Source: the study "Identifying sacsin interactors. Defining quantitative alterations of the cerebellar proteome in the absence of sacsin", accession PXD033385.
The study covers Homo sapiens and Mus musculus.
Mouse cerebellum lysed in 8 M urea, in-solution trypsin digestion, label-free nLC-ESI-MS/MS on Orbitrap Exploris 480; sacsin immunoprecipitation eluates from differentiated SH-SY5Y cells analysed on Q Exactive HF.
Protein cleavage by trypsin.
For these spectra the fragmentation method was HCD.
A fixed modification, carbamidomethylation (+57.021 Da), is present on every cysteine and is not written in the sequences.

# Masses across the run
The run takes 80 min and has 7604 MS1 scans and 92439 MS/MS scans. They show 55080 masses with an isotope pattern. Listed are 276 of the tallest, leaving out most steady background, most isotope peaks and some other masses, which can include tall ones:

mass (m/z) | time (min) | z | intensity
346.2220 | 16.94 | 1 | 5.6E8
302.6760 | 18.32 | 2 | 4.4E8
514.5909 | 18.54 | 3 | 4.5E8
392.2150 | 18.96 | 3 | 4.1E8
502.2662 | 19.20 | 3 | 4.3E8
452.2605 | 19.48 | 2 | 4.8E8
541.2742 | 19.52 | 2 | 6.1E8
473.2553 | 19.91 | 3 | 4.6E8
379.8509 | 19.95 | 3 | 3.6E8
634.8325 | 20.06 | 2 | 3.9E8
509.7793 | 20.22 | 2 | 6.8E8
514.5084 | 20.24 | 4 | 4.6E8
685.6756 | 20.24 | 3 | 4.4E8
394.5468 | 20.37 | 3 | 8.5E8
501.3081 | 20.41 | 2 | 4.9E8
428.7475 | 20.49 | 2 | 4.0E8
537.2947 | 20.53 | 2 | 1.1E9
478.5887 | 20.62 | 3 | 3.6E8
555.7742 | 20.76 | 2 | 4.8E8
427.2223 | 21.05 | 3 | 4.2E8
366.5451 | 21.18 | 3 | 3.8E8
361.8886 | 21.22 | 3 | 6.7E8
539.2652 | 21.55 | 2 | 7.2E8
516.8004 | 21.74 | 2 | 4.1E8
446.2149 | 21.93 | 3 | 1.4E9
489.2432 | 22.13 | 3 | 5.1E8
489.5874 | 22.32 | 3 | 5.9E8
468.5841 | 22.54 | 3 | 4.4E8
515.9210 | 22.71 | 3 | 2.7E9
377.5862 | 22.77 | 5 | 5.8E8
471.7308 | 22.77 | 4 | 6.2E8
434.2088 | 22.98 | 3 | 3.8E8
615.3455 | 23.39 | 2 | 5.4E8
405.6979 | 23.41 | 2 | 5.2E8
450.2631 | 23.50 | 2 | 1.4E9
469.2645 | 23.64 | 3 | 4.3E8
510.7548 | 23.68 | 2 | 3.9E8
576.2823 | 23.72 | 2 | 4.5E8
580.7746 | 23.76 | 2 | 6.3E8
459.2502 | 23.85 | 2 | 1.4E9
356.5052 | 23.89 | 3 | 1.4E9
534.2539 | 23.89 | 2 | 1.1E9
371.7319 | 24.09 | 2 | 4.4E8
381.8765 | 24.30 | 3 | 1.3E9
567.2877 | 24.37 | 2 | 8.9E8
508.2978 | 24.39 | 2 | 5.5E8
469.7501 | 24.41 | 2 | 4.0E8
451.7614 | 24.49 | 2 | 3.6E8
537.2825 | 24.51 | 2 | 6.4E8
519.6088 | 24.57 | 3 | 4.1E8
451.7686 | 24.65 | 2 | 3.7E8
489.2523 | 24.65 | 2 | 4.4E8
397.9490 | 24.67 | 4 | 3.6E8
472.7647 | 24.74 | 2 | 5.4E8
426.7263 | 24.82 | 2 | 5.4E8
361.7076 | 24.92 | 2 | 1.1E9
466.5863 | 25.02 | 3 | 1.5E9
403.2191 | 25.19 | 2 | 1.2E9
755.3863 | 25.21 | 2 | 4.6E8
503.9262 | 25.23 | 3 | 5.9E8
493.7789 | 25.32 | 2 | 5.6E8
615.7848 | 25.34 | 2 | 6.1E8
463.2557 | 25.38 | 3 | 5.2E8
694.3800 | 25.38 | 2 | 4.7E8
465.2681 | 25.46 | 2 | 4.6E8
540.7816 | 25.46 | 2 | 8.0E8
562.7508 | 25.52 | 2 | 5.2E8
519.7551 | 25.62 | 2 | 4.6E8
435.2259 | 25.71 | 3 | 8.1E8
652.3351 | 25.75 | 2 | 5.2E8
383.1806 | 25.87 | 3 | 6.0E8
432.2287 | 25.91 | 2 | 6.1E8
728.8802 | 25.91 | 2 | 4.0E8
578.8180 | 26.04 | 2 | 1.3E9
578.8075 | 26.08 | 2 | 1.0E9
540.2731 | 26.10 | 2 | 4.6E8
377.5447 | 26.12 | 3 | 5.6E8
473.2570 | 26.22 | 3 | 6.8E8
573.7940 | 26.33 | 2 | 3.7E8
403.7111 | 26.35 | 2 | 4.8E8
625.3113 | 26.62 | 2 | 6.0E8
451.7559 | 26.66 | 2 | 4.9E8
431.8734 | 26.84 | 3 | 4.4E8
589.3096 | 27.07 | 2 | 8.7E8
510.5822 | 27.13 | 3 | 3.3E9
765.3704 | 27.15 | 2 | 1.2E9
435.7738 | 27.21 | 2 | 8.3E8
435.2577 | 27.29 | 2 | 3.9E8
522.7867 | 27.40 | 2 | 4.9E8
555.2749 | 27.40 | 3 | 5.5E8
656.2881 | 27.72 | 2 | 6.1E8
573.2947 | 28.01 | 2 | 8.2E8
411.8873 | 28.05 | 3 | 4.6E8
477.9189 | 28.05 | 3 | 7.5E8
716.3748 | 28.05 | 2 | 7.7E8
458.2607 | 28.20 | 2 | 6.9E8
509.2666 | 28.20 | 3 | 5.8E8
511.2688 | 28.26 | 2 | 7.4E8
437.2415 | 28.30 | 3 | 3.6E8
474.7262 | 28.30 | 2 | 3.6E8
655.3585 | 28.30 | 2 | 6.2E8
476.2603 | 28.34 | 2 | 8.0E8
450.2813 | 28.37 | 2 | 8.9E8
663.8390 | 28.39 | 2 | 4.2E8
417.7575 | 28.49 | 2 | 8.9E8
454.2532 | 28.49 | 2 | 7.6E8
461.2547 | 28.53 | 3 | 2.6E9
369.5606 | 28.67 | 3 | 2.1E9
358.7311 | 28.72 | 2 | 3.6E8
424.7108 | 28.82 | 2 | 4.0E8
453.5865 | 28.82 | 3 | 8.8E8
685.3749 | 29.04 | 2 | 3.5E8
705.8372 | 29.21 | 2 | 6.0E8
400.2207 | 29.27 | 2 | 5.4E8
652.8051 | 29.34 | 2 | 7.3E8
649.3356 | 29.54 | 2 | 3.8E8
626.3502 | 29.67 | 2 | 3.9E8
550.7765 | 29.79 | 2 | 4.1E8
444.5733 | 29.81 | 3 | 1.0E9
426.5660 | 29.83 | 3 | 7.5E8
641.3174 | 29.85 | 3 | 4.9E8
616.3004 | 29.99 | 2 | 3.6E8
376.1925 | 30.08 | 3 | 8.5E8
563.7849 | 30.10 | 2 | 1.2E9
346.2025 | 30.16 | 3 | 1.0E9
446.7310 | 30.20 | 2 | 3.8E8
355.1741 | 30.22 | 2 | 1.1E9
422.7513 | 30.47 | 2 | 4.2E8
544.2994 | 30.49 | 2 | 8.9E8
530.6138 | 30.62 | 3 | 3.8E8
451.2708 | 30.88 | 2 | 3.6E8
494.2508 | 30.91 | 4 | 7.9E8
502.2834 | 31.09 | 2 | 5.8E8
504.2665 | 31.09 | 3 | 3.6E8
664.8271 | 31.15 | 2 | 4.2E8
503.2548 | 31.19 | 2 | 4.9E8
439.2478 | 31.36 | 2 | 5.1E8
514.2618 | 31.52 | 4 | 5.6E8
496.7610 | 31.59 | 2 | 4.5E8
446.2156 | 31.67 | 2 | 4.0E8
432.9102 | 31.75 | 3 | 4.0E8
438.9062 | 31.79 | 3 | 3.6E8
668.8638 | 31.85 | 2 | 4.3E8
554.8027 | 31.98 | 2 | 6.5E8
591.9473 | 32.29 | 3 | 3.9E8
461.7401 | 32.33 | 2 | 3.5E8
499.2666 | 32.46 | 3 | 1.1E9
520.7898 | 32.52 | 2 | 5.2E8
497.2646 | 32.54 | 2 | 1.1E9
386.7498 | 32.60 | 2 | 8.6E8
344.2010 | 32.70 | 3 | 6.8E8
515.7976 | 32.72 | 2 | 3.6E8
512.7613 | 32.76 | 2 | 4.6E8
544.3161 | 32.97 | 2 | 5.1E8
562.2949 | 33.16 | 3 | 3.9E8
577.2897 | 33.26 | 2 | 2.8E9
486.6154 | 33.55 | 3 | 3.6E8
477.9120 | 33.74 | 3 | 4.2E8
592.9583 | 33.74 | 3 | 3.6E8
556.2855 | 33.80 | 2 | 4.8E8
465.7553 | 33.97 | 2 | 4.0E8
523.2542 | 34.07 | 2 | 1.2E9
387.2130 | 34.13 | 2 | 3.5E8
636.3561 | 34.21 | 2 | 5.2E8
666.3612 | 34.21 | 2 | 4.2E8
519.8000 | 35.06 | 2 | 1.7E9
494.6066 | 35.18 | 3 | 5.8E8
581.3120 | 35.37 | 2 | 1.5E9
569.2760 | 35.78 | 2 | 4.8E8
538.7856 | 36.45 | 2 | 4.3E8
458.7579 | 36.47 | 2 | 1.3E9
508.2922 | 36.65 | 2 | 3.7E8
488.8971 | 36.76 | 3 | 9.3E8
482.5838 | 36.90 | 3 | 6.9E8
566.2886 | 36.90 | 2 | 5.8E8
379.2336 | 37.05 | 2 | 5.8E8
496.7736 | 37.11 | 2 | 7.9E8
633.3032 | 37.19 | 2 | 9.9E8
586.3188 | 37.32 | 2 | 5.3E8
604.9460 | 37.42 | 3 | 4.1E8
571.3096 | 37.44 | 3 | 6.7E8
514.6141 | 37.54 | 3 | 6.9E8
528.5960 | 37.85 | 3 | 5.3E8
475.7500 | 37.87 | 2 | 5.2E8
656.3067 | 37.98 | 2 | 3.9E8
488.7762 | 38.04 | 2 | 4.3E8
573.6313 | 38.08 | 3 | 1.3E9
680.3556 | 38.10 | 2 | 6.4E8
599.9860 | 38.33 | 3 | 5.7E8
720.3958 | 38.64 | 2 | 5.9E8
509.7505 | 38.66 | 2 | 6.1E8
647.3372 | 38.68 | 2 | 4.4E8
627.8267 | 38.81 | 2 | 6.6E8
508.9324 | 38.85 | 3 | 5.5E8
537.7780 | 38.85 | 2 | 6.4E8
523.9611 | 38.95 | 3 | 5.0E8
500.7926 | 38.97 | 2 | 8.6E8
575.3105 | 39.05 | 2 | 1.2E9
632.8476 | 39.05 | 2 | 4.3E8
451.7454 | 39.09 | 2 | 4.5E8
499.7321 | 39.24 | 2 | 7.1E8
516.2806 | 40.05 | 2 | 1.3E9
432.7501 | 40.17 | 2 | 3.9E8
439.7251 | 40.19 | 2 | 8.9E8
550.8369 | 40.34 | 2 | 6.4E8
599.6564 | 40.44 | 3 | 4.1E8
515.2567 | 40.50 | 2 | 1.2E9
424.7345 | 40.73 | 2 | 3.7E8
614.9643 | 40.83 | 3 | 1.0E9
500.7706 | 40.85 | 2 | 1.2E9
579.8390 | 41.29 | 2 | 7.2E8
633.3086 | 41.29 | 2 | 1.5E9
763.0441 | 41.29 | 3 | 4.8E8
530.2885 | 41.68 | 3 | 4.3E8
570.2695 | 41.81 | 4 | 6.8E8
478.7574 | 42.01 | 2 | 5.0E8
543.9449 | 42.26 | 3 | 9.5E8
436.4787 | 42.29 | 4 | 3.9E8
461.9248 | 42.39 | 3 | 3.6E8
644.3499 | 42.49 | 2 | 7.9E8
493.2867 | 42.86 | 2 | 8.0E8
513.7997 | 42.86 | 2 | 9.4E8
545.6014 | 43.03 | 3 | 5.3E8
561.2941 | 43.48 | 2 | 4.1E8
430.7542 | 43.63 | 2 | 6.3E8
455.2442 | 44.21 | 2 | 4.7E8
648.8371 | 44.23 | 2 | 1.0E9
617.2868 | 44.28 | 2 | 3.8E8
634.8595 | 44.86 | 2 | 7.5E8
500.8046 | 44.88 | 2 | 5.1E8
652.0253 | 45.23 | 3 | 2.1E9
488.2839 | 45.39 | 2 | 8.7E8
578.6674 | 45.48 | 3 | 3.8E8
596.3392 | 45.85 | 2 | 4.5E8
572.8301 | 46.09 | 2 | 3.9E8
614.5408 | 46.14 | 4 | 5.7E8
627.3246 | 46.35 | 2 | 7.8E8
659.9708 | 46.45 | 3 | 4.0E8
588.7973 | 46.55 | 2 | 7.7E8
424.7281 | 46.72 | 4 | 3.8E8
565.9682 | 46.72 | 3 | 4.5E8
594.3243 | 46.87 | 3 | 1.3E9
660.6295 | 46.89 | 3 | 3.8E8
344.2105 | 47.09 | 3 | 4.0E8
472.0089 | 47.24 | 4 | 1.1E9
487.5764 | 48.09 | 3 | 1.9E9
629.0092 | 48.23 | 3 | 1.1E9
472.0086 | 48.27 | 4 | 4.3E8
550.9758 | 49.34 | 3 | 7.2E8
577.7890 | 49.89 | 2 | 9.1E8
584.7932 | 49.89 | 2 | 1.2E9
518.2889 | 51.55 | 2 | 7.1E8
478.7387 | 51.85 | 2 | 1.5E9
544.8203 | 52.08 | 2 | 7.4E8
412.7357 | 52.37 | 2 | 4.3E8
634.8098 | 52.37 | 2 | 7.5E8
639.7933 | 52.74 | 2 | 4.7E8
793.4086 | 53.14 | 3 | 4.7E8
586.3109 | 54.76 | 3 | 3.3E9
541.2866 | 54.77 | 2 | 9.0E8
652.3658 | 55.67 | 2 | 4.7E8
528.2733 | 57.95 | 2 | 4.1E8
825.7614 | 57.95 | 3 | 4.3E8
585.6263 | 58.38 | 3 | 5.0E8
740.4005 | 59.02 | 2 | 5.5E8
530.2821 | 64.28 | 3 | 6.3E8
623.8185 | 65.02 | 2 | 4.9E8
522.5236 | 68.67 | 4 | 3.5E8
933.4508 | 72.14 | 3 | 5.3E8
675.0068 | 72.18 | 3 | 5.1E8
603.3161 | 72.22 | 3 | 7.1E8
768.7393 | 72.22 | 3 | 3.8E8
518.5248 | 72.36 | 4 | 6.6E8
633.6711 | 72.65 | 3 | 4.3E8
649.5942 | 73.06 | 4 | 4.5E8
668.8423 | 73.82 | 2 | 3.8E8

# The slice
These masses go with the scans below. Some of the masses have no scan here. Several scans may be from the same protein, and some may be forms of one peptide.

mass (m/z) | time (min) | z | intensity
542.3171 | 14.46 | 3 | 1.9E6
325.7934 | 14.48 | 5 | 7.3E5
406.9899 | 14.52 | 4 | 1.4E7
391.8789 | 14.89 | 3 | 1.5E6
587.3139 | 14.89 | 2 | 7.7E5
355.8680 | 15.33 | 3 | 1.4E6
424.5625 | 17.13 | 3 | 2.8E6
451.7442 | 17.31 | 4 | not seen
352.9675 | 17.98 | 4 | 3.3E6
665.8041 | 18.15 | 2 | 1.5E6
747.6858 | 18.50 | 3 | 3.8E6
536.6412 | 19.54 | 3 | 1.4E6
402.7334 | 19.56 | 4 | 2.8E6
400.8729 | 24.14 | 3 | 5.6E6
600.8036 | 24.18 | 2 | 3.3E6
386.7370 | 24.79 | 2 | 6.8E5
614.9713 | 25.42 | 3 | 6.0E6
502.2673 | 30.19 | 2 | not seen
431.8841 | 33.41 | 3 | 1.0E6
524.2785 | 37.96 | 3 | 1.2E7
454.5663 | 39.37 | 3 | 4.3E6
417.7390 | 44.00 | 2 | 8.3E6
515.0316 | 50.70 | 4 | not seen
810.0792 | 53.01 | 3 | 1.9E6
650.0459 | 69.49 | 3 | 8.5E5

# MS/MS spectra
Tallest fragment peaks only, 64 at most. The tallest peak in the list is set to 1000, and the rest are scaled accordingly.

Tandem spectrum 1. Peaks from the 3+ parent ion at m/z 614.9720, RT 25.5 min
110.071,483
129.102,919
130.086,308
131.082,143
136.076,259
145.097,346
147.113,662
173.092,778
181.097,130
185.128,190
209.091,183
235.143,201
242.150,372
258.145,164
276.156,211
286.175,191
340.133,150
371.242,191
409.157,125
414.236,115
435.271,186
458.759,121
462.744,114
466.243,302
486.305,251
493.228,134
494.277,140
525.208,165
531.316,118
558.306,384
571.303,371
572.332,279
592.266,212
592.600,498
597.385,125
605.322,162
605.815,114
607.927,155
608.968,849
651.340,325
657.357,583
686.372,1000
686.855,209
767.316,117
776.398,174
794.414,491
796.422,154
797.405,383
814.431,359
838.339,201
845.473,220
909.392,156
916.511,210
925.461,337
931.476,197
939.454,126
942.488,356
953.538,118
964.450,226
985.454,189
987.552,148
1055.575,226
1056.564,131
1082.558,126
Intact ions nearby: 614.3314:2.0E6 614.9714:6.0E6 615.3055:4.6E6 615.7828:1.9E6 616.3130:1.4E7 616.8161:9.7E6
Hits:
1. QPMNAADGAAAGEKN[Deamidated]GLVK, strong
Protein: Amino acid transporter heavy chain SLC3A2 (Slc3a2, P10852)
Annotation: 129.102 is y1-H2O, 130.086 is y1-NH3, 147.113 is y1, 209.091 is b2-NH3, 340.133 is b3-NH3, 414.236 is y8-H2O²⁺, 458.759 is y9²⁺, 494.277 is y10²⁺, 525.208 is b5-NH3, 531.316 is y5, 558.306 is y12²⁺, 608.968 is precursor-H2O³⁺, 651.340 is y14²⁺, 686.855 is y15²⁺, 767.316 is b8-H2O, 845.473 is y8, 909.392 is b10-H2O, 916.511 is y9, 987.552 is y10

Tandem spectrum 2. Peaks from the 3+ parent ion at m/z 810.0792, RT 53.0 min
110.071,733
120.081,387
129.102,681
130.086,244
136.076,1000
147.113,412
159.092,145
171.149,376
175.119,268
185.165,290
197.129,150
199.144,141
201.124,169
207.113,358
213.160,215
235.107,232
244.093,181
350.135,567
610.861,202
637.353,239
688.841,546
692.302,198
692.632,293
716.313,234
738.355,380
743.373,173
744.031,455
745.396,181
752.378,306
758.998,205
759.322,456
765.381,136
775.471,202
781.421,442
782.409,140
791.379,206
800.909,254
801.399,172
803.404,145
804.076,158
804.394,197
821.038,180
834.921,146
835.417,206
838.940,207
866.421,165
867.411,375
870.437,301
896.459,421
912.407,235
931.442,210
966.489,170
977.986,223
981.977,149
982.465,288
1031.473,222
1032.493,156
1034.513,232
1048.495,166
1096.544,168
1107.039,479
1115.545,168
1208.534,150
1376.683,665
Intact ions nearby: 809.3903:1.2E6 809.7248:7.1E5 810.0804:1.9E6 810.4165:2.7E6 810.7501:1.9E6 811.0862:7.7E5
Hits:
1. VVPQIRIEREPEDN[Deamidated]DYLWR, strong
Protein: Anion exchange protein (Slc4a4, E9Q8N8)
Annotation: 136.076 is Imm-Y, 159.092 is Imm-W, 171.149 is a2, 175.119 is y1, 199.144 is b2, 610.861 is b10²⁺, 637.353 is y4, 752.378 is y5, 781.421 is b13²⁺, 804.076 is precursor-H2O³⁺, 804.394 is precursor-NH3³⁺, 838.940 is b14²⁺, 867.411 is y6, 896.459 is b15²⁺, 977.986 is b16²⁺, 1034.513 is b17²⁺, 1107.039 is y17-NH3²⁺, 1115.545 is y17²⁺, 1208.534 is y9

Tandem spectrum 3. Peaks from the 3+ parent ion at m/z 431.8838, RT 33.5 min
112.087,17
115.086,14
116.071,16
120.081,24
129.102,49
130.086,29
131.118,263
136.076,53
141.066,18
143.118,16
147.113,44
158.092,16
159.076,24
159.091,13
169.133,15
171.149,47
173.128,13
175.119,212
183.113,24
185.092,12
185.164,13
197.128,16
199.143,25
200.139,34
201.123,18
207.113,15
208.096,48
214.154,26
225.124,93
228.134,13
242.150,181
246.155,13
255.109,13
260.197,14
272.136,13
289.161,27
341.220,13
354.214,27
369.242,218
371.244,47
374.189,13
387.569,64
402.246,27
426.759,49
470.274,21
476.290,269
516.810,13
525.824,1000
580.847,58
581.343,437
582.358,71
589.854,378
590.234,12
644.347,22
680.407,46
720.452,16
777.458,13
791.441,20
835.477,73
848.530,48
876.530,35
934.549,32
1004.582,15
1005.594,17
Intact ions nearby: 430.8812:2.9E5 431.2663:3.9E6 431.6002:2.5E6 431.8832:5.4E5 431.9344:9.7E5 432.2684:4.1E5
Hits:
1. YASWAANQINR, strong
Protein: ER membrane protein complex subunit 2 (Emc2, Q9CRD2)
Annotation: 112.087 is Imm-R-NH3, 136.076 is Imm-Y, 158.092 is y1-NH3, 159.091 is Imm-W, 175.119 is y1, 207.113 is a2, 272.136 is y2-NH3, 289.161 is y2, 402.246 is y3, 644.347 is y5

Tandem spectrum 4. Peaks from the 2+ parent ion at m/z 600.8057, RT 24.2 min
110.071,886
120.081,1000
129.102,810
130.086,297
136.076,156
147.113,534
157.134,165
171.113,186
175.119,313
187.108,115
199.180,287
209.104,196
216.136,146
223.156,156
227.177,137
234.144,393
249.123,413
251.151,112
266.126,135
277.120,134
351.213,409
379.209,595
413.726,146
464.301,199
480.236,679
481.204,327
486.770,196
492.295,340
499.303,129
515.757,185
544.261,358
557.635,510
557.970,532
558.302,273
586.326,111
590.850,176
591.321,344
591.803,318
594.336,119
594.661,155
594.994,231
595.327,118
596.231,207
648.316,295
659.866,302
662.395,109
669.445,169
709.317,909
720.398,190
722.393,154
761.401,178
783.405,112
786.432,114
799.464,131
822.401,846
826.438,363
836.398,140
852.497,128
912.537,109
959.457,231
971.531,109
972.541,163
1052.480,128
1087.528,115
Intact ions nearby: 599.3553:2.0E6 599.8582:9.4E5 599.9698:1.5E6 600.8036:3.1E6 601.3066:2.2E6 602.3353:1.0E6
Hits:
1. LGAHILDSCSK, very strong
Protein: Metabotropic glutamate receptor 2 (Grm2, Q14BI2)
Annotation: 110.071 is Imm-H, 129.102 is y1-H2O, 130.086 is y1-NH3, 147.113 is y1, 171.113 is b2, 199.180 is internal IL-CO, 209.104 is internal AH, 216.136 is y2-H2O, 223.156 is internal HI-CO, 227.177 is internal IL, 234.144 is y2, 251.151 is internal HI, 266.126 is internal GAH, 351.213 is a4, 379.209 is b4, 480.236 is y8²⁺, 481.204 is y4, 492.295 is b5, 515.757 is y9²⁺, 544.261 is y10²⁺, 591.803 is precursor-H2O²⁺, 596.231 is y5, 709.317 is y6, 720.398 is b7, 822.401 is y7, 959.457 is y8, 1087.528 is y10

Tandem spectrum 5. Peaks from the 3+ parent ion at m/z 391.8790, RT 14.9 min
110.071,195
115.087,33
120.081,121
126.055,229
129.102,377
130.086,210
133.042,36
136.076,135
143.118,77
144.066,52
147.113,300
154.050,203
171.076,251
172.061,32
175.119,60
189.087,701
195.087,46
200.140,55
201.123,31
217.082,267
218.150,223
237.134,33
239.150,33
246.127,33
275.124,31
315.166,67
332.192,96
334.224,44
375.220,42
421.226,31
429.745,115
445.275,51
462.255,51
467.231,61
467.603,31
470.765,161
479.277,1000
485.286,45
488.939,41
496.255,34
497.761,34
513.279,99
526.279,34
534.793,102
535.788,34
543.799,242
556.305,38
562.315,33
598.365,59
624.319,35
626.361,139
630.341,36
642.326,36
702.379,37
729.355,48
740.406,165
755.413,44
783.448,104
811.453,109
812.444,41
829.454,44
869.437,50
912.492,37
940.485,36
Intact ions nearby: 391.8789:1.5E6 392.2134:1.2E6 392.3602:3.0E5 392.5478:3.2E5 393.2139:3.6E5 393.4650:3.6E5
Hits:
1. SEVREQINAK, very strong
Protein: RuvB-like 2 (Ruvbl2, Q9WTM5)
Annotation: 129.102 is y1-H2O, 130.086 is y1-NH3, 147.113 is y1, 189.087 is a2, 200.140 is y2-H2O, 201.123 is y2-NH3, 217.082 is b2, 218.150 is y2, 315.166 is y3-NH3, 332.192 is y3, 421.226 is y7-NH3²⁺, 429.745 is y7²⁺, 445.275 is y4, 470.765 is y8-NH3²⁺, 479.277 is y8²⁺, 513.279 is internal VREQ, 534.793 is y9-H2O²⁺, 543.799 is y9²⁺, 556.305 is y5-NH3, 702.379 is y6, 729.355 is b6

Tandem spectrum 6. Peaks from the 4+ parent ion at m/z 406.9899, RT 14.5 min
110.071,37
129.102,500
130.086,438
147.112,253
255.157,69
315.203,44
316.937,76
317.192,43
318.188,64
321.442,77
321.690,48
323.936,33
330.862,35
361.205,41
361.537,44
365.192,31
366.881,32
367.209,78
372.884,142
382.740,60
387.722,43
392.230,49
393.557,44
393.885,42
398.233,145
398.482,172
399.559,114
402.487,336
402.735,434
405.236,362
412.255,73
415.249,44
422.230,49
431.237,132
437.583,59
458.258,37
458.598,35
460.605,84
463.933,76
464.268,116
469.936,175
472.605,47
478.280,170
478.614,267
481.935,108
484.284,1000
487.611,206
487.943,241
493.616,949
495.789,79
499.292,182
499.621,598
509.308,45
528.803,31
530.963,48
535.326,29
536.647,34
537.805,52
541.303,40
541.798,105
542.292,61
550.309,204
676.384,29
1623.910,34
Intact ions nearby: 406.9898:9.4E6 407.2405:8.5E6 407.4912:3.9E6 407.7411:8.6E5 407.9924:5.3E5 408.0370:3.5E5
Hits:
1. QPRPRPEVRPPPAK, very strong
Protein: Myelin-associated oligodendrocyte basic protein (Mobp, Q9D2P8)
Annotation: 129.102 is y1-H2O, 130.086 is y1-NH3, 147.112 is y1, 255.157 is y5²⁺, 315.203 is y3, 318.188 is b5²⁺, 330.862 is y9³⁺, 365.192 is b3-NH3, 372.884 is b9³⁺, 382.740 is y7²⁺, 402.487 is precursor-H2O⁴⁺, 402.735 is precursor-NH3⁴⁺, 405.236 is b10³⁺, 412.255 is y4, 415.249 is y11³⁺, 422.230 is b7-H2O²⁺, 431.237 is b7²⁺, 437.583 is b11³⁺, 469.936 is b12³⁺, 493.616 is b13³⁺, 495.789 is y9²⁺, 509.308 is y5, 550.309 is b9-NH3²⁺

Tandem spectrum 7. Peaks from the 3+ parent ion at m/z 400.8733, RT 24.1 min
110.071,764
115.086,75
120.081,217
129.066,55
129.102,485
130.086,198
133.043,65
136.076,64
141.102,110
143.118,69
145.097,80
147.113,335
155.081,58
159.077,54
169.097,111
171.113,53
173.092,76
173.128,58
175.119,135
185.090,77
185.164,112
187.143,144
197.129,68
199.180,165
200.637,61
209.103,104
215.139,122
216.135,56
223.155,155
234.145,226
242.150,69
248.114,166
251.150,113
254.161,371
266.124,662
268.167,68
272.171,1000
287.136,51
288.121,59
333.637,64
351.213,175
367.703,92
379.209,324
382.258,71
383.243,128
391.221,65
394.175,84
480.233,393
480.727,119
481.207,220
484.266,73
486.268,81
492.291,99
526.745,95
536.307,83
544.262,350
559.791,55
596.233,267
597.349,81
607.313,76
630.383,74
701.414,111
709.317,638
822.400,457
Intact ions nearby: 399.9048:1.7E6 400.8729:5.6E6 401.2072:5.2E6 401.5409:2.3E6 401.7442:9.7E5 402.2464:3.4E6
Same neutral mass as scan 4, at another charge and at about the same time. Shared peaks include scan 4's y1, y2, y4, y5, y6, y7, y8²⁺ and y10²⁺.
Hits:
1. LGAHILDSCSK, very strong
Protein: Metabotropic glutamate receptor 2 (Grm2, Q14BI2)
Annotation: 110.071 is Imm-H, 129.066 is internal GA, 129.102 is y1-H2O, 130.086 is y1-NH3, 133.043 is Imm-C(cam), 143.118 is a2, 147.113 is y1, 171.113 is b2, 209.103 is internal AH, 216.135 is y2-H2O, 223.155 is internal HI-CO, 234.145 is y2, 242.150 is b3, 251.150 is internal HI, 266.124 is internal GAH, 351.213 is a4, 379.209 is b4, 394.175 is y3, 480.233 is y8²⁺, 481.207 is y4, 492.291 is b5, 544.262 is y10²⁺, 596.233 is y5, 709.317 is y6, 822.400 is y7

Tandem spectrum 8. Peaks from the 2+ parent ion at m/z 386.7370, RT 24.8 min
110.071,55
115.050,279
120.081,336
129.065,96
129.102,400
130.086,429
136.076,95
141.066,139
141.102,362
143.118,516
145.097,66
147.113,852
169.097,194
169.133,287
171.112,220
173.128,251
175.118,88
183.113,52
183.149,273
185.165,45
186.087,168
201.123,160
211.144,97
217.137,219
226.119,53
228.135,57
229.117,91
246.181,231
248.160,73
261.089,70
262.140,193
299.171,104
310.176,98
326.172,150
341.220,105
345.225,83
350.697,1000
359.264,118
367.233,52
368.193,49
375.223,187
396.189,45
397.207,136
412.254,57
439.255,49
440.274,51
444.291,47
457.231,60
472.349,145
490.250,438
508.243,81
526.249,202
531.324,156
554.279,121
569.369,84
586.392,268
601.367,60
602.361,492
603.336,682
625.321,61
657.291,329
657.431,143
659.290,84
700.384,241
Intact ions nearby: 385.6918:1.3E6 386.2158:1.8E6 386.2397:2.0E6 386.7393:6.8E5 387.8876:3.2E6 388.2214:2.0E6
Hits:
1. AVASVLGR, moderate
Protein: (Lyso)-N-acylphosphatidylethanolamine lipase (Abhd4, Q8VD66), if the peptide is right
Annotation: 143.118 is a2, 171.112 is b2, 175.118 is y1, 345.225 is y3, 444.291 is y4, 531.324 is y5, 602.361 is y6

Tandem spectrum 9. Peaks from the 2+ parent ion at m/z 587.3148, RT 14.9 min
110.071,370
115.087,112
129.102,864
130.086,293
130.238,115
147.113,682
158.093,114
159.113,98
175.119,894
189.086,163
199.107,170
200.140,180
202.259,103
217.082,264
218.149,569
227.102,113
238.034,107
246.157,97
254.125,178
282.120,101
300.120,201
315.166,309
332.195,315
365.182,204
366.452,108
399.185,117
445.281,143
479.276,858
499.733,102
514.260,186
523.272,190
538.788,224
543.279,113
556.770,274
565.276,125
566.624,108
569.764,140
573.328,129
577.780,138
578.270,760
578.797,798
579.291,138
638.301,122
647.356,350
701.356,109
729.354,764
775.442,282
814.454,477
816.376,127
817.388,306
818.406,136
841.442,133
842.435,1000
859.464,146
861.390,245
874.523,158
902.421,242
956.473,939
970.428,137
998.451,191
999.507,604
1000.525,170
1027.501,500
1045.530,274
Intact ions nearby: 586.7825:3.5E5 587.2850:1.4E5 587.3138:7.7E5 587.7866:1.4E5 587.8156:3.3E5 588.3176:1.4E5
The same neutral mass as scan 5, in a different charge state and at about the same time. Shared peaks include scan 5's b2, b6, y1, y2, y3, y4 and y8²⁺.
Hits:
1. SEVREQINAK, very strong
Protein: RuvB-like 2 (Ruvbl2, Q9WTM5)
Annotation: 129.102 is y1-H2O, 130.086 is y1-NH3, 147.113 is y1, 189.086 is a2, 200.140 is y2-H2O, 217.082 is b2, 218.149 is y2, 315.166 is y3-NH3, 332.195 is y3, 365.182 is b6²⁺, 445.281 is y4, 479.276 is y8²⁺, 514.260 is b9²⁺, 573.328 is y5, 578.797 is precursor-NH3²⁺, 701.356 is a6, 729.354 is b6, 841.442 is y7-NH3, 842.435 is b7, 956.473 is b8, 1027.501 is b9

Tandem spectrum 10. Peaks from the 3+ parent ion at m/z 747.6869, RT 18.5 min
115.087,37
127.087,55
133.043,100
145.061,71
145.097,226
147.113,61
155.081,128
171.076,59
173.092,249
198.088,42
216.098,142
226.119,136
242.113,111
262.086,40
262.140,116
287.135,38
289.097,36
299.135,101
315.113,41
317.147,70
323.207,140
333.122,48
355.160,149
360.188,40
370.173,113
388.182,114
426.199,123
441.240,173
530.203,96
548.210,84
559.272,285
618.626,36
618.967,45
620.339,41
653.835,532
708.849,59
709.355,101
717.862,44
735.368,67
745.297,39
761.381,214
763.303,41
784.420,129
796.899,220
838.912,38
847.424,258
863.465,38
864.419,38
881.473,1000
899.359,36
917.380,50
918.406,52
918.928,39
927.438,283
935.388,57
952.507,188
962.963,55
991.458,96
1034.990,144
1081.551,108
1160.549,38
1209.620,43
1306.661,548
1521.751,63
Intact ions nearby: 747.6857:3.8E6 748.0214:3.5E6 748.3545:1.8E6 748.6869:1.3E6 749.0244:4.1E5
Hits:
1. ATSGACTASQPQEAPPKPAEDK, very strong
Protein: Putative lipid scramblase CLPTM1 (Clptm1, Q8VBZ3)
Annotation: 133.043 is Imm-C(cam), 145.061 is internal SG, 145.097 is a2, 147.113 is y1, 155.081 is b2-H2O, 173.092 is b2, 198.088 is internal SQ-H2O, 216.098 is internal SQ, 226.119 is internal QP, 242.113 is b3-H2O, 262.086 is internal CT, 262.140 is y2, 287.135 is internal ASQ, 289.097 is internal GAC, 299.135 is b4-H2O, 315.113 is internal ACT-H2O, 317.147 is b4, 323.207 is internal PPK, 333.122 is internal ACT, 355.160 is internal PQE, 360.188 is a5, 370.173 is b5-H2O, 388.182 is b5, 426.199 is internal PQEA, 441.240 is y8²⁺, 530.203 is b6-H2O, 548.210 is b6, 559.272 is y5, 620.339 is internal PPKPAE, 653.835 is y12²⁺, 709.355 is y13-NH3²⁺, 717.862 is y13²⁺, 761.381 is y14²⁺, 784.420 is y7, 796.899 is y15²⁺, 838.912 is y16-NH3²⁺, 847.424 is y16²⁺, 863.465 is y8-H2O, 881.473 is y8, 917.380 is b10-H2O, 918.928 is y17-NH3²⁺, 927.438 is y17²⁺, 935.388 is b10, 952.507 is y9, 962.963 is y18²⁺, 991.458 is y19²⁺, 1034.990 is y20²⁺, 1081.551 is y10, 1209.620 is y11, 1306.661 is y12, 1521.751 is y14

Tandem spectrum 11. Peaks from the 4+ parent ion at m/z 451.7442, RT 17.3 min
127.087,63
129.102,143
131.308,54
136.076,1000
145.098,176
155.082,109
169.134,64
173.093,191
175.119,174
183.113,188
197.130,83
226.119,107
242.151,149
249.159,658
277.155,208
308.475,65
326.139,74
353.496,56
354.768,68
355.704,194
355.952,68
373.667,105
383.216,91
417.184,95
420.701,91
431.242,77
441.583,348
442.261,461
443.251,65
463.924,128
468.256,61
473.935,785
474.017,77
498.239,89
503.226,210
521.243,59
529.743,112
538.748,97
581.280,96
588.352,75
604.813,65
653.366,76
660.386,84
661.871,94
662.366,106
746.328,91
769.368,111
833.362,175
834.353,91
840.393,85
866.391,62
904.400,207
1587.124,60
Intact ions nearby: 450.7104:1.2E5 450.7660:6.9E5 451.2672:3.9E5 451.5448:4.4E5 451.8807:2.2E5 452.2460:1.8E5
Hits: none found
Part of the spectrum fits: YLATASTM[Oxidation]DHAR/3 at m/z 451.55, with 175.119 is y1, 277.155 is b2, 383.216 is y3, 498.239 is y4, 746.328 is y6, 833.362 is y7, 904.400 is y8

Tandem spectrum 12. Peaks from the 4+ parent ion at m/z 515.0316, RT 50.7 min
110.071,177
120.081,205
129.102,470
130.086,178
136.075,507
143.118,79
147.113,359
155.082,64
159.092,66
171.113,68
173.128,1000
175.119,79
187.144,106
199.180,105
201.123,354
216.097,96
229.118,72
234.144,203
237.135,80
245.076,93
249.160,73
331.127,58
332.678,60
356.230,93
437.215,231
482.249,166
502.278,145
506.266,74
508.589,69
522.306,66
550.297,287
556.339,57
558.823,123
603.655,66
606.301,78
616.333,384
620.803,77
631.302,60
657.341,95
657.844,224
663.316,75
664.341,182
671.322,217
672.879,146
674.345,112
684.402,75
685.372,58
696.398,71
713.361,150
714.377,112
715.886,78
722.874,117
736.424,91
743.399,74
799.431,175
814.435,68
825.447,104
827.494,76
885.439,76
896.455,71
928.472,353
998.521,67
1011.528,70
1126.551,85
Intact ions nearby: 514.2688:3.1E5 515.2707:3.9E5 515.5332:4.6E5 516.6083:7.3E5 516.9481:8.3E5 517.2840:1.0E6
Hits:
1. HVEAIYIDIADRSQVLSK, very strong
Protein: Phosphatidylinositol transfer protein alpha isoform (Pitpna, P53810)
Annotation: 110.071 is Imm-H, 129.102 is y1-H2O, 130.086 is y1-NH3, 136.075 is Imm-Y, 147.113 is y1, 234.144 is y2, 237.135 is b2, 437.215 is b4, 502.278 is y9²⁺, 522.306 is a5, 550.297 is b5, 556.339 is y5-H2O, 558.823 is y10²⁺, 616.333 is y11²⁺, 672.879 is y12²⁺, 713.361 is b6

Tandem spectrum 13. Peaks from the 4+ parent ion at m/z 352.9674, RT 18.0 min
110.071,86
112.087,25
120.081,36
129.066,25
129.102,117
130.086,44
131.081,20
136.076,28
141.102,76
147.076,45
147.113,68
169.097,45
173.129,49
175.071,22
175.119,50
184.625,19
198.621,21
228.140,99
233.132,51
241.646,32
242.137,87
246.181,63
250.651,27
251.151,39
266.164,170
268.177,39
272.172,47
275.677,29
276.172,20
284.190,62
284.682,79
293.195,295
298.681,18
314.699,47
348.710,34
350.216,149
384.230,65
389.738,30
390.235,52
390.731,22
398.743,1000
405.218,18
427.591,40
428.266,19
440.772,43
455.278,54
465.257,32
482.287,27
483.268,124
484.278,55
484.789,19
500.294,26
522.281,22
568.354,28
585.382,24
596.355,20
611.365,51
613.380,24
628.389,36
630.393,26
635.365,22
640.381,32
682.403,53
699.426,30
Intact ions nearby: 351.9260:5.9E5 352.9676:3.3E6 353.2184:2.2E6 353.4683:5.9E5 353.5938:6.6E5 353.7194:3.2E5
Hits:
1. KRQSLPASIRPR, very strong
Protein: MAP7 domain-containing protein 1 (Map7d1, A2AJI0)
Annotation: 112.087 is Imm-R-NH3, 141.102 is internal PA-CO, 169.097 is internal PA, 175.119 is y1, 198.621 is b3-NH3²⁺, 241.646 is b4-H2O²⁺, 242.137 is b4-NH3²⁺, 250.651 is b4²⁺, 266.164 is y7³⁺, 268.177 is b2-NH3, 272.172 is y2, 298.681 is b5-NH3²⁺, 314.699 is y5²⁺, 348.710 is precursor-NH3⁴⁺, 350.216 is y6²⁺, 389.738 is y7-H2O²⁺, 398.743 is y7²⁺, 427.591 is y11³⁺, 482.287 is b4-H2O, 483.268 is b4-NH3, 500.294 is b4, 585.382 is a5, 596.355 is b5-NH3, 611.365 is y5-NH3, 613.380 is b5, 628.389 is y5, 682.403 is y6-NH3, 699.426 is y6

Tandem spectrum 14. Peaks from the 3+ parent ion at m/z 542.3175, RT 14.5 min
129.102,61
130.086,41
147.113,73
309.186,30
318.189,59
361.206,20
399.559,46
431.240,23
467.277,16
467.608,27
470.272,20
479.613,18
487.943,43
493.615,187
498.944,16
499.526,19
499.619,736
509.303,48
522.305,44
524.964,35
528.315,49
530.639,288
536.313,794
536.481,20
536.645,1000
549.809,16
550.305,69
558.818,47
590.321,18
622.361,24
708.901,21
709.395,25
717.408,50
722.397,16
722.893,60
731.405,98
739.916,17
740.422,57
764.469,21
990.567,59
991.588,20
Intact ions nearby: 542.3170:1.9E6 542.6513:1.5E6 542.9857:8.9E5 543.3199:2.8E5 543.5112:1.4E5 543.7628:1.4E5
Same neutral mass as scan 6, at another charge and at about the same time. Shared peaks include scan 6's b5²⁺, b7²⁺, y1 and y5.
Hits:
1. QPRPRPEVRPPPAK, strong
Protein: Myelin-associated oligodendrocyte basic protein (Mobp, Q9D2P8)
Annotation: 129.102 is y1-H2O, 130.086 is y1-NH3, 147.113 is y1, 309.186 is b5-H2O²⁺, 318.189 is b5²⁺, 431.240 is b7²⁺, 467.277 is y12³⁺, 509.303 is y5, 536.313 is precursor-H2O³⁺, 536.645 is precursor-NH3³⁺, 549.809 is b9-H2O²⁺, 550.305 is b9-NH3²⁺, 558.818 is b9²⁺, 622.361 is y11²⁺, 731.405 is b13-NH3²⁺, 739.916 is b13²⁺, 740.422 is y13-NH3²⁺, 764.469 is y7, 990.567 is y9

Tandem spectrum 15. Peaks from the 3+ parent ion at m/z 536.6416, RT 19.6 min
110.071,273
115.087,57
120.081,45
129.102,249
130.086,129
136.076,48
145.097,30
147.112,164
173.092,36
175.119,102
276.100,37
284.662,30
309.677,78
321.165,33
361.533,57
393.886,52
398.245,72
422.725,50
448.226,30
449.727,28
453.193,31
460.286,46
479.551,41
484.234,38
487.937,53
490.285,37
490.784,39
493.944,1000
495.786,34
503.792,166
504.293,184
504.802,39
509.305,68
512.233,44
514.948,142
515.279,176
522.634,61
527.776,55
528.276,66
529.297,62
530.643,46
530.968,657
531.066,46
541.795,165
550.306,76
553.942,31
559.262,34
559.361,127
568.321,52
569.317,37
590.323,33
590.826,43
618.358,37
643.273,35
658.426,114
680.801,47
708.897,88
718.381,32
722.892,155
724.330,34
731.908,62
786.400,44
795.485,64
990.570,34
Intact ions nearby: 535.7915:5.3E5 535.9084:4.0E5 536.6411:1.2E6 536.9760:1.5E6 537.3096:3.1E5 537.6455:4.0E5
Against scan 6, the neutral mass is about 17.03 Da lighter. Shared peaks include scan 6's y1, y5 and y9²⁺. Shifted by that mass, divided by the ion's charge: scan 6's b5²⁺ to 309.677, b7²⁺ to 422.725.
Hits:
1. [Gln->pyro-Glu]-QPRPRPEVRPPPAK, strong
Protein: Myelin-associated oligodendrocyte basic protein (Mobp, Q9D2P8)
Annotation: 129.102 is y1-H2O, 130.086 is y1-NH3, 147.112 is y1, 309.677 is b5²⁺, 422.725 is b7²⁺, 495.786 is y9²⁺, 509.305 is y5, 530.643 is precursor-H2O³⁺, 530.968 is precursor-NH3³⁺, 541.795 is b9-NH3²⁺, 550.306 is b9²⁺, 590.323 is b10-NH3²⁺, 590.826 is b10-NH3²⁺+i, 618.358 is b5, 722.892 is b13-NH3²⁺, 990.570 is y9

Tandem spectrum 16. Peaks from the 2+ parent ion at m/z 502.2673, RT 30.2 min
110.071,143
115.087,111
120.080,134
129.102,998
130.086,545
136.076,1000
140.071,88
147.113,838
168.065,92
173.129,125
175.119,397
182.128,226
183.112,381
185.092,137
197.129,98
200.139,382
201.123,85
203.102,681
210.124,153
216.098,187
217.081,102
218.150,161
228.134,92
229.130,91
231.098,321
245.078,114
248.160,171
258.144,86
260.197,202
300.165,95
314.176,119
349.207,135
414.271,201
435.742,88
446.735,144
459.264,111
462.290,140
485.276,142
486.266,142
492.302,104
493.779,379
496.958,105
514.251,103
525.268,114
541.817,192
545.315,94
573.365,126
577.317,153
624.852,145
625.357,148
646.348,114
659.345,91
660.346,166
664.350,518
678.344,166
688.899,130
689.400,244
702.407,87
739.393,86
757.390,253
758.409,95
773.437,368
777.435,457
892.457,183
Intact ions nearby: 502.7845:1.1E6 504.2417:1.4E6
Hits:
1. TEAELEALK, very strong
Protein: Nesprin-2 (Syne2, Q6ZWQ0)
Annotation: 129.102 is y1-H2O, 130.086 is y1-NH3, 147.113 is y1, 203.102 is a2, 231.098 is b2, 260.197 is y2, 573.365 is y5, 702.407 is y6, 773.437 is y7

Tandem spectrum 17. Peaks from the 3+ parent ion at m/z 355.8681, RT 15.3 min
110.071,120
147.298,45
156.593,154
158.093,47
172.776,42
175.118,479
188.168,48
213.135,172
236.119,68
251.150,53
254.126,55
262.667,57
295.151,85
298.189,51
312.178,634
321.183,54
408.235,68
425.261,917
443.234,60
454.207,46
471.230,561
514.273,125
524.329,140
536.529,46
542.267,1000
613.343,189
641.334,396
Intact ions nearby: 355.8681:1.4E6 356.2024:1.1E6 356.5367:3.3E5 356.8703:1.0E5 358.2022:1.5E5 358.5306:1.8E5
Hits:
1. NRAEAVLHR, very strong
Protein: Ubiquitin-like modifier-activating enzyme 6 (Uba6, Q8C7R4)
Annotation: 110.071 is Imm-H, 156.593 is y2²⁺, 158.093 is y1-NH3, 175.118 is y1, 213.135 is y3²⁺, 236.119 is b4²⁺, 251.150 is internal LH, 254.126 is b2-NH3, 262.667 is y4²⁺, 295.151 is y2-NH3, 298.189 is y5²⁺, 312.178 is y2, 408.235 is y3-NH3, 425.261 is y3, 443.234 is a4, 454.207 is b4-NH3, 471.230 is b4, 514.273 is a5, 524.329 is y4, 542.267 is b5, 613.343 is a6, 641.334 is b6

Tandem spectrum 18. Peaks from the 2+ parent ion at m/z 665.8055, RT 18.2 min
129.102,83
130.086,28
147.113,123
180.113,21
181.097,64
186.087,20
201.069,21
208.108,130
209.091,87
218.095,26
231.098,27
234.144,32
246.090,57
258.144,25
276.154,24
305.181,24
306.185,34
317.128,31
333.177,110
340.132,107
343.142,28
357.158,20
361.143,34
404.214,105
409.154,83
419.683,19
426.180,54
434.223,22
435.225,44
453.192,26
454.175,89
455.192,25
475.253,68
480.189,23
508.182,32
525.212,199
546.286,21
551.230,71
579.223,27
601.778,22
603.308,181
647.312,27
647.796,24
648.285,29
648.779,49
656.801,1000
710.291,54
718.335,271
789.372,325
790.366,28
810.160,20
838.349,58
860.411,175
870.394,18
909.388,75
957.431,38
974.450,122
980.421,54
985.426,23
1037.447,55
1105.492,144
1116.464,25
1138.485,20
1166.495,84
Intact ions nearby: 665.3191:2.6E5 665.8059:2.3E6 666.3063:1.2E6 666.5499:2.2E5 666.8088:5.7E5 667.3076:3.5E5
Against scan 1, this peptide measures about 512.30 Da lighter. Shared peaks include that scan's y1. Moved by the same mass: that scan's y8 to 333.177 (y3 here), y9 to 404.214 (y4 here), y10 to 475.253 (y5 here).
Hits:
1. QPMNAADGAAAGEK, very strong
Protein: Amino acid transporter heavy chain SLC3A2 (Slc3a2, P10852)
Annotation: 129.102 is y1-H2O, 130.086 is y1-NH3, 147.113 is y1, 186.087 is internal NA, 208.108 is b2-H2O, 209.091 is b2-NH3, 218.095 is internal MN-CO, 246.090 is internal MN, 258.144 is y2-H2O, 276.154 is y2, 317.128 is internal MNA, 333.177 is y3, 340.132 is b3-NH3, 343.142 is internal PMN, 357.158 is b3, 404.214 is y4, 453.192 is b4-H2O, 454.175 is b4-NH3, 475.253 is y5, 525.212 is b5-NH3, 546.286 is y6, 601.778 is y13²⁺, 603.308 is y7, 656.801 is precursor-H2O²⁺, 710.291 is b7-H2O, 718.335 is y8, 789.372 is y9, 838.349 is b9-H2O, 860.411 is y10, 909.388 is b10-H2O, 957.431 is y11-NH3, 974.450 is y11, 980.421 is b11-H2O, 1037.447 is b12-H2O, 1105.492 is y12, 1166.495 is b13-H2O

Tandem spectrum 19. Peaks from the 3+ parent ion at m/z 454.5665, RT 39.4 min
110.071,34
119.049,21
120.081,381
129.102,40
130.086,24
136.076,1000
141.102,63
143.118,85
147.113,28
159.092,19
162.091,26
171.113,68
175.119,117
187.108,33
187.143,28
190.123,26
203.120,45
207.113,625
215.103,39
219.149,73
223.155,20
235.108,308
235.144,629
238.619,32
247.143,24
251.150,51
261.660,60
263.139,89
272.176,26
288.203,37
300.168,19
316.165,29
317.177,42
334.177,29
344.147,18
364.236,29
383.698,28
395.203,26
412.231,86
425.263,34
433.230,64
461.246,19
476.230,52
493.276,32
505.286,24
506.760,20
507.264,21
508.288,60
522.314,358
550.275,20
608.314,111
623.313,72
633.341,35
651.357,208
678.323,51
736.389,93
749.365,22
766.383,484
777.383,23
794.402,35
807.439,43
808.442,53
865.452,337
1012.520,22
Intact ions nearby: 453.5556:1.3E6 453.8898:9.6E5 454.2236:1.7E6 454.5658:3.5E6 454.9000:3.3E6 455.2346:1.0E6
Hits:
1. YVSFVDEPHIR, very strong
Protein: P2X purinoceptor 7 (P2rx7, Q9Z1M0)
Annotation: 110.071 is Imm-H, 120.081 is Imm-F, 136.076 is Imm-Y, 175.119 is y1, 187.108 is internal VS, 207.113 is internal SF-CO, 215.103 is internal VD, 219.149 is internal FV-CO, 223.155 is internal HI-CO, 235.108 is internal SF, 235.144 is a2, 247.143 is internal FV, 251.150 is internal HI, 261.660 is y4²⁺, 263.139 is b2, 288.203 is y2, 316.165 is internal VSF-H2O, 317.177 is y5-H2O²⁺, 334.177 is internal VSF, 344.147 is internal VDE, 383.698 is y6²⁺, 425.263 is y3, 433.230 is y7²⁺, 505.286 is y4-NH3, 506.760 is y8²⁺, 507.264 is y8²⁺+i, 522.314 is y4, 550.275 is y9²⁺, 633.341 is y5-H2O, 651.357 is y5, 766.383 is y6, 865.452 is y7, 1012.520 is y8

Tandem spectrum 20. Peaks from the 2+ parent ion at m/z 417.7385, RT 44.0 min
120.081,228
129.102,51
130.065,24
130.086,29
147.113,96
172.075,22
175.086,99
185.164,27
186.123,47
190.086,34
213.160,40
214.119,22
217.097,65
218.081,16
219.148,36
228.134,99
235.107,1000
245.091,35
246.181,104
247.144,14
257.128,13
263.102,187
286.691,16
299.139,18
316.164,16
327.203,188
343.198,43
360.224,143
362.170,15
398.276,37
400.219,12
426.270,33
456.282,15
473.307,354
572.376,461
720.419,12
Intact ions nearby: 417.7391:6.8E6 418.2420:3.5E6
Hits:
1. DFVLNVK, strong
Protein: Metabotropic glutamate receptor 2 (Grm2, Q14BI2)
Annotation: 120.081 is Imm-F, 129.102 is y1-H2O, 130.086 is y1-NH3, 147.113 is y1, 185.164 is internal VL-CO, 186.123 is internal NV-CO, 213.160 is internal VL, 214.119 is internal NV, 219.148 is internal FV-CO, 228.134 is internal LN, 235.107 is a2, 245.091 is b2-H2O, 246.181 is y2, 247.144 is internal FV, 263.102 is b2, 286.691 is y5²⁺, 327.203 is internal VLN, 343.198 is y3-NH3, 360.224 is y3, 362.170 is b3, 426.270 is internal VLNV, 456.282 is y4-NH3, 473.307 is y4, 572.376 is y5

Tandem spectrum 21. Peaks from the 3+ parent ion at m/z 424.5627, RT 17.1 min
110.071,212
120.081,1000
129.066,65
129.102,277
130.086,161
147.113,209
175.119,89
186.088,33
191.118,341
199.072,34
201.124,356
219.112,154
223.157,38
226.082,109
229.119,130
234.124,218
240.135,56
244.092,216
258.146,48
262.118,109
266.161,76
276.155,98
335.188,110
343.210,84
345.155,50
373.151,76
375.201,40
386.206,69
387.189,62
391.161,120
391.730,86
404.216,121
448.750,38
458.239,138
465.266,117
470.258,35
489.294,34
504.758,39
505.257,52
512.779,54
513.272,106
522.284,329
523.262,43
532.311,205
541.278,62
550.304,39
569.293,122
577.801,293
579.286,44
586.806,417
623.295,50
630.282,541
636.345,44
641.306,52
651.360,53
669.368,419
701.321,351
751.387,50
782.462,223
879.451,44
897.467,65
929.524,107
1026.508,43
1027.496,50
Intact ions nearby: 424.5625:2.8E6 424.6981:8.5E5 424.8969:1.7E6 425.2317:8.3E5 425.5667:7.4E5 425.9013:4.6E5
Hits:
1. VENFIHKQEK, very strong
Protein: Phosphatidylinositol transfer protein alpha isoform (Pitpna, P53810)
Annotation: 110.071 is Imm-H, 120.081 is Imm-F, 129.102 is y1-H2O, 130.086 is y1-NH3, 147.113 is y1, 201.124 is a2, 226.082 is internal EN-H2O, 229.119 is b2, 234.124 is internal NF-CO, 244.092 is internal EN, 258.146 is y2-H2O, 262.118 is internal NF, 266.161 is internal HK, 276.155 is y2, 335.188 is y5²⁺, 373.151 is internal ENF-H2O, 375.201 is internal NFI, 386.206 is y3-H2O, 387.189 is y3-NH3, 391.161 is internal ENF, 391.730 is y6²⁺, 404.216 is y3, 465.266 is y7²⁺, 522.284 is y8²⁺, 523.262 is internal HKQE, 532.311 is y4, 577.801 is y9-H2O²⁺, 586.806 is y9²⁺, 636.345 is precursor²⁺, 651.360 is y5-H2O, 669.368 is y5, 782.462 is y6, 929.524 is y7

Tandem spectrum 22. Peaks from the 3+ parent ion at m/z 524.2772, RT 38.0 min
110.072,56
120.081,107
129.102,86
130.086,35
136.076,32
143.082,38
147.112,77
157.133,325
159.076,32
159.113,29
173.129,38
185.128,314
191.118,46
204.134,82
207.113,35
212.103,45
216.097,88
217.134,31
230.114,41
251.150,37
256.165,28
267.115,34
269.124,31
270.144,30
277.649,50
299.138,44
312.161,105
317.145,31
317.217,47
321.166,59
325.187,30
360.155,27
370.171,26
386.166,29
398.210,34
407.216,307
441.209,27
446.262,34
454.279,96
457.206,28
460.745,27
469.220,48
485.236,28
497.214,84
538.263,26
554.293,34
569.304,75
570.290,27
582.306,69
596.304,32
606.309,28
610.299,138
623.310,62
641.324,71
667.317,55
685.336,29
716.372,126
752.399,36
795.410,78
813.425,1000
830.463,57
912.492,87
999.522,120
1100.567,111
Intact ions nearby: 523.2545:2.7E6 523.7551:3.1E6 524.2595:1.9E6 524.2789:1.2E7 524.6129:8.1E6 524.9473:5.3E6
Hits:
1. LAASQTSVPFDHLGK, very strong
Protein: Casein kinase I isoform epsilon (Csnk1e, Q9JMK2)
Annotation: 110.072 is Imm-H, 120.081 is Imm-F, 129.102 is y1-H2O, 130.086 is y1-NH3, 143.082 is internal AA, 147.112 is y1, 157.133 is a2, 159.076 is internal AS, 159.113 is y3²⁺, 185.128 is b2, 204.134 is y2, 212.103 is internal QT-H2O, 216.097 is internal SQ, 230.114 is internal QT, 251.150 is internal HL, 256.165 is b3, 317.145 is internal SQT, 317.217 is y3, 325.187 is b4-H2O, 360.155 is internal PFD, 398.210 is y7-H2O²⁺, 407.216 is y7²⁺, 454.279 is y4, 497.214 is internal PFDH, 554.293 is b6-H2O, 569.304 is y5, 606.309 is y11-NH3²⁺, 610.299 is internal PFDHL, 641.324 is b7-H2O, 667.317 is internal PFDHLG, 685.336 is y13-NH3²⁺, 716.372 is y6, 795.410 is y7-H2O, 813.425 is y7, 912.492 is y8, 999.522 is y9, 1100.567 is y10

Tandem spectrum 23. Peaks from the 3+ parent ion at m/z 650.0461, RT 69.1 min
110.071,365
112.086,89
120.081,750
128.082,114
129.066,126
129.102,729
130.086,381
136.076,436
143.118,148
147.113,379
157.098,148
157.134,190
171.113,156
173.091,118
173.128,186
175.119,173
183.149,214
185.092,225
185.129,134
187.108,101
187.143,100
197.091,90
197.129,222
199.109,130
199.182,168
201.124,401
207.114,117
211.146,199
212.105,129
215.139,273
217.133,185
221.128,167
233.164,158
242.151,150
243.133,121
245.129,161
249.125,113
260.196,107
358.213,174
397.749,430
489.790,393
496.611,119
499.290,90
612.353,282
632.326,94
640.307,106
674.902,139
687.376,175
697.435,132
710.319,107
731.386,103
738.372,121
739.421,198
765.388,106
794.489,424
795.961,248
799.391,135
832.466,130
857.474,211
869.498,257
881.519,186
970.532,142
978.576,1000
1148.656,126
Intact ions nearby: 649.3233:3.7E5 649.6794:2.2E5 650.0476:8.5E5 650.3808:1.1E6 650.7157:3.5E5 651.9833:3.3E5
Hits:
1. IPFLESLGLPSPPRTPVK, very strong
Protein: Anion exchange protein (Slc4a4, E9Q8N8)
Annotation: 112.086 is Imm-R-NH3, 120.081 is Imm-F, 129.102 is y1-H2O, 130.086 is y1-NH3, 143.118 is internal LG-CO, 147.113 is y1, 157.098 is internal PS-CO, 171.113 is internal LG, 173.128 is internal SL-CO, 183.149 is a2, 185.092 is internal PS, 197.129 is internal PV, 199.109 is internal TP, 201.124 is internal SL, 211.146 is b2, 215.139 is internal LE-CO, 217.133 is internal PF-CO, 243.133 is internal LE, 245.129 is internal PF, 358.213 is b3, 397.749 is y7²⁺, 489.790 is y9²⁺, 612.353 is y17³⁺, 674.902 is y13²⁺, 687.376 is b6, 697.435 is y6, 739.421 is y14²⁺, 794.489 is y7, 795.961 is y15²⁺, 857.474 is b8, 869.498 is y16²⁺, 881.519 is y8, 978.576 is y9

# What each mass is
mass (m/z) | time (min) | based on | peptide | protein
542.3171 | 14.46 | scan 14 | QPRPRPEVRPPPAK | Mobp
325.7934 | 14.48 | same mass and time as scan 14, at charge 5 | QPRPRPEVRPPPAK | Mobp
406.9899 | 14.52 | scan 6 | QPRPRPEVRPPPAK | Mobp
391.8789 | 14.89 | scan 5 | SEVREQINAK | Ruvbl2
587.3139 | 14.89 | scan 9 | SEVREQINAK | Ruvbl2
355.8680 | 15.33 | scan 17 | NRAEAVLHR | Uba6
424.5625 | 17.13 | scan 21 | VENFIHKQEK | Pitpna
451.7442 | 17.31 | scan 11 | no label | -
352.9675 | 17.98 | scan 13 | KRQSLPASIRPR | Map7d1
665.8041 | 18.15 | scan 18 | QPMNAADGAAAGEK | Slc3a2
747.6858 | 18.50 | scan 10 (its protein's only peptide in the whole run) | ATSGACTASQPQEAPPKPAEDK | Clptm1 (rests on one peptide)
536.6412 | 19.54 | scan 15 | [Gln->pyro-Glu]-QPRPRPEVRPPPAK | Mobp
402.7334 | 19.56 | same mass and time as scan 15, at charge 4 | [Gln->pyro-Glu]-QPRPRPEVRPPPAK | Mobp
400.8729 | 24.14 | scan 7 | LGAHILDSCSK | Grm2
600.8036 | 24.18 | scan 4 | LGAHILDSCSK | Grm2
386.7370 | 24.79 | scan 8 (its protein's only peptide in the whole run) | AVASVLGR (uncertain) | Abhd4, if the peptide is right (rests on one peptide)
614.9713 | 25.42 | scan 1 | QPMNAADGAAAGEKN[Deamidated]GLVK | Slc3a2
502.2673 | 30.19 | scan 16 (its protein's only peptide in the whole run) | TEAELEALK | Syne2 (rests on one peptide)
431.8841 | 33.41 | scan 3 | YASWAANQINR | Emc2
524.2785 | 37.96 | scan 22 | LAASQTSVPFDHLGK | Csnk1e
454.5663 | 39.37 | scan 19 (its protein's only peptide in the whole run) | YVSFVDEPHIR | P2rx7 (rests on one peptide)
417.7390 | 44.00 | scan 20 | DFVLNVK | Grm2
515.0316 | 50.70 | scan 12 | HVEAIYIDIADRSQVLSK | Pitpna
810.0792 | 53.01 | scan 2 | VVPQIRIEREPEDN[Deamidated]DYLWR | Slc4a4
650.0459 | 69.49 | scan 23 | IPFLESLGLPSPPRTPVK | Slc4a4

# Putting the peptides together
- Scans 1 and 18: 2 peptides of Amino acid transporter heavy chain SLC3A2 (Slc3a2, P10852). These scans cover residues 22-40 of its 526 residues.
- Scans 2 and 23: 2 peptides of Anion exchange protein (Slc4a4, E9Q8N8). These scans cover residues 1050-1086 of its 1094 residues.
- Scans 4, 7 and 20: 2 peptides of Metabotropic glutamate receptor 2 (Grm2, Q14BI2). These scans cover residues 84-94 and 421-427 of its 872 residues.
- Scans 12 and 21: 2 peptides of Phosphatidylinositol transfer protein alpha isoform (Pitpna, P53810). These scans cover residues 136-153 and 210-219 of its 271 residues.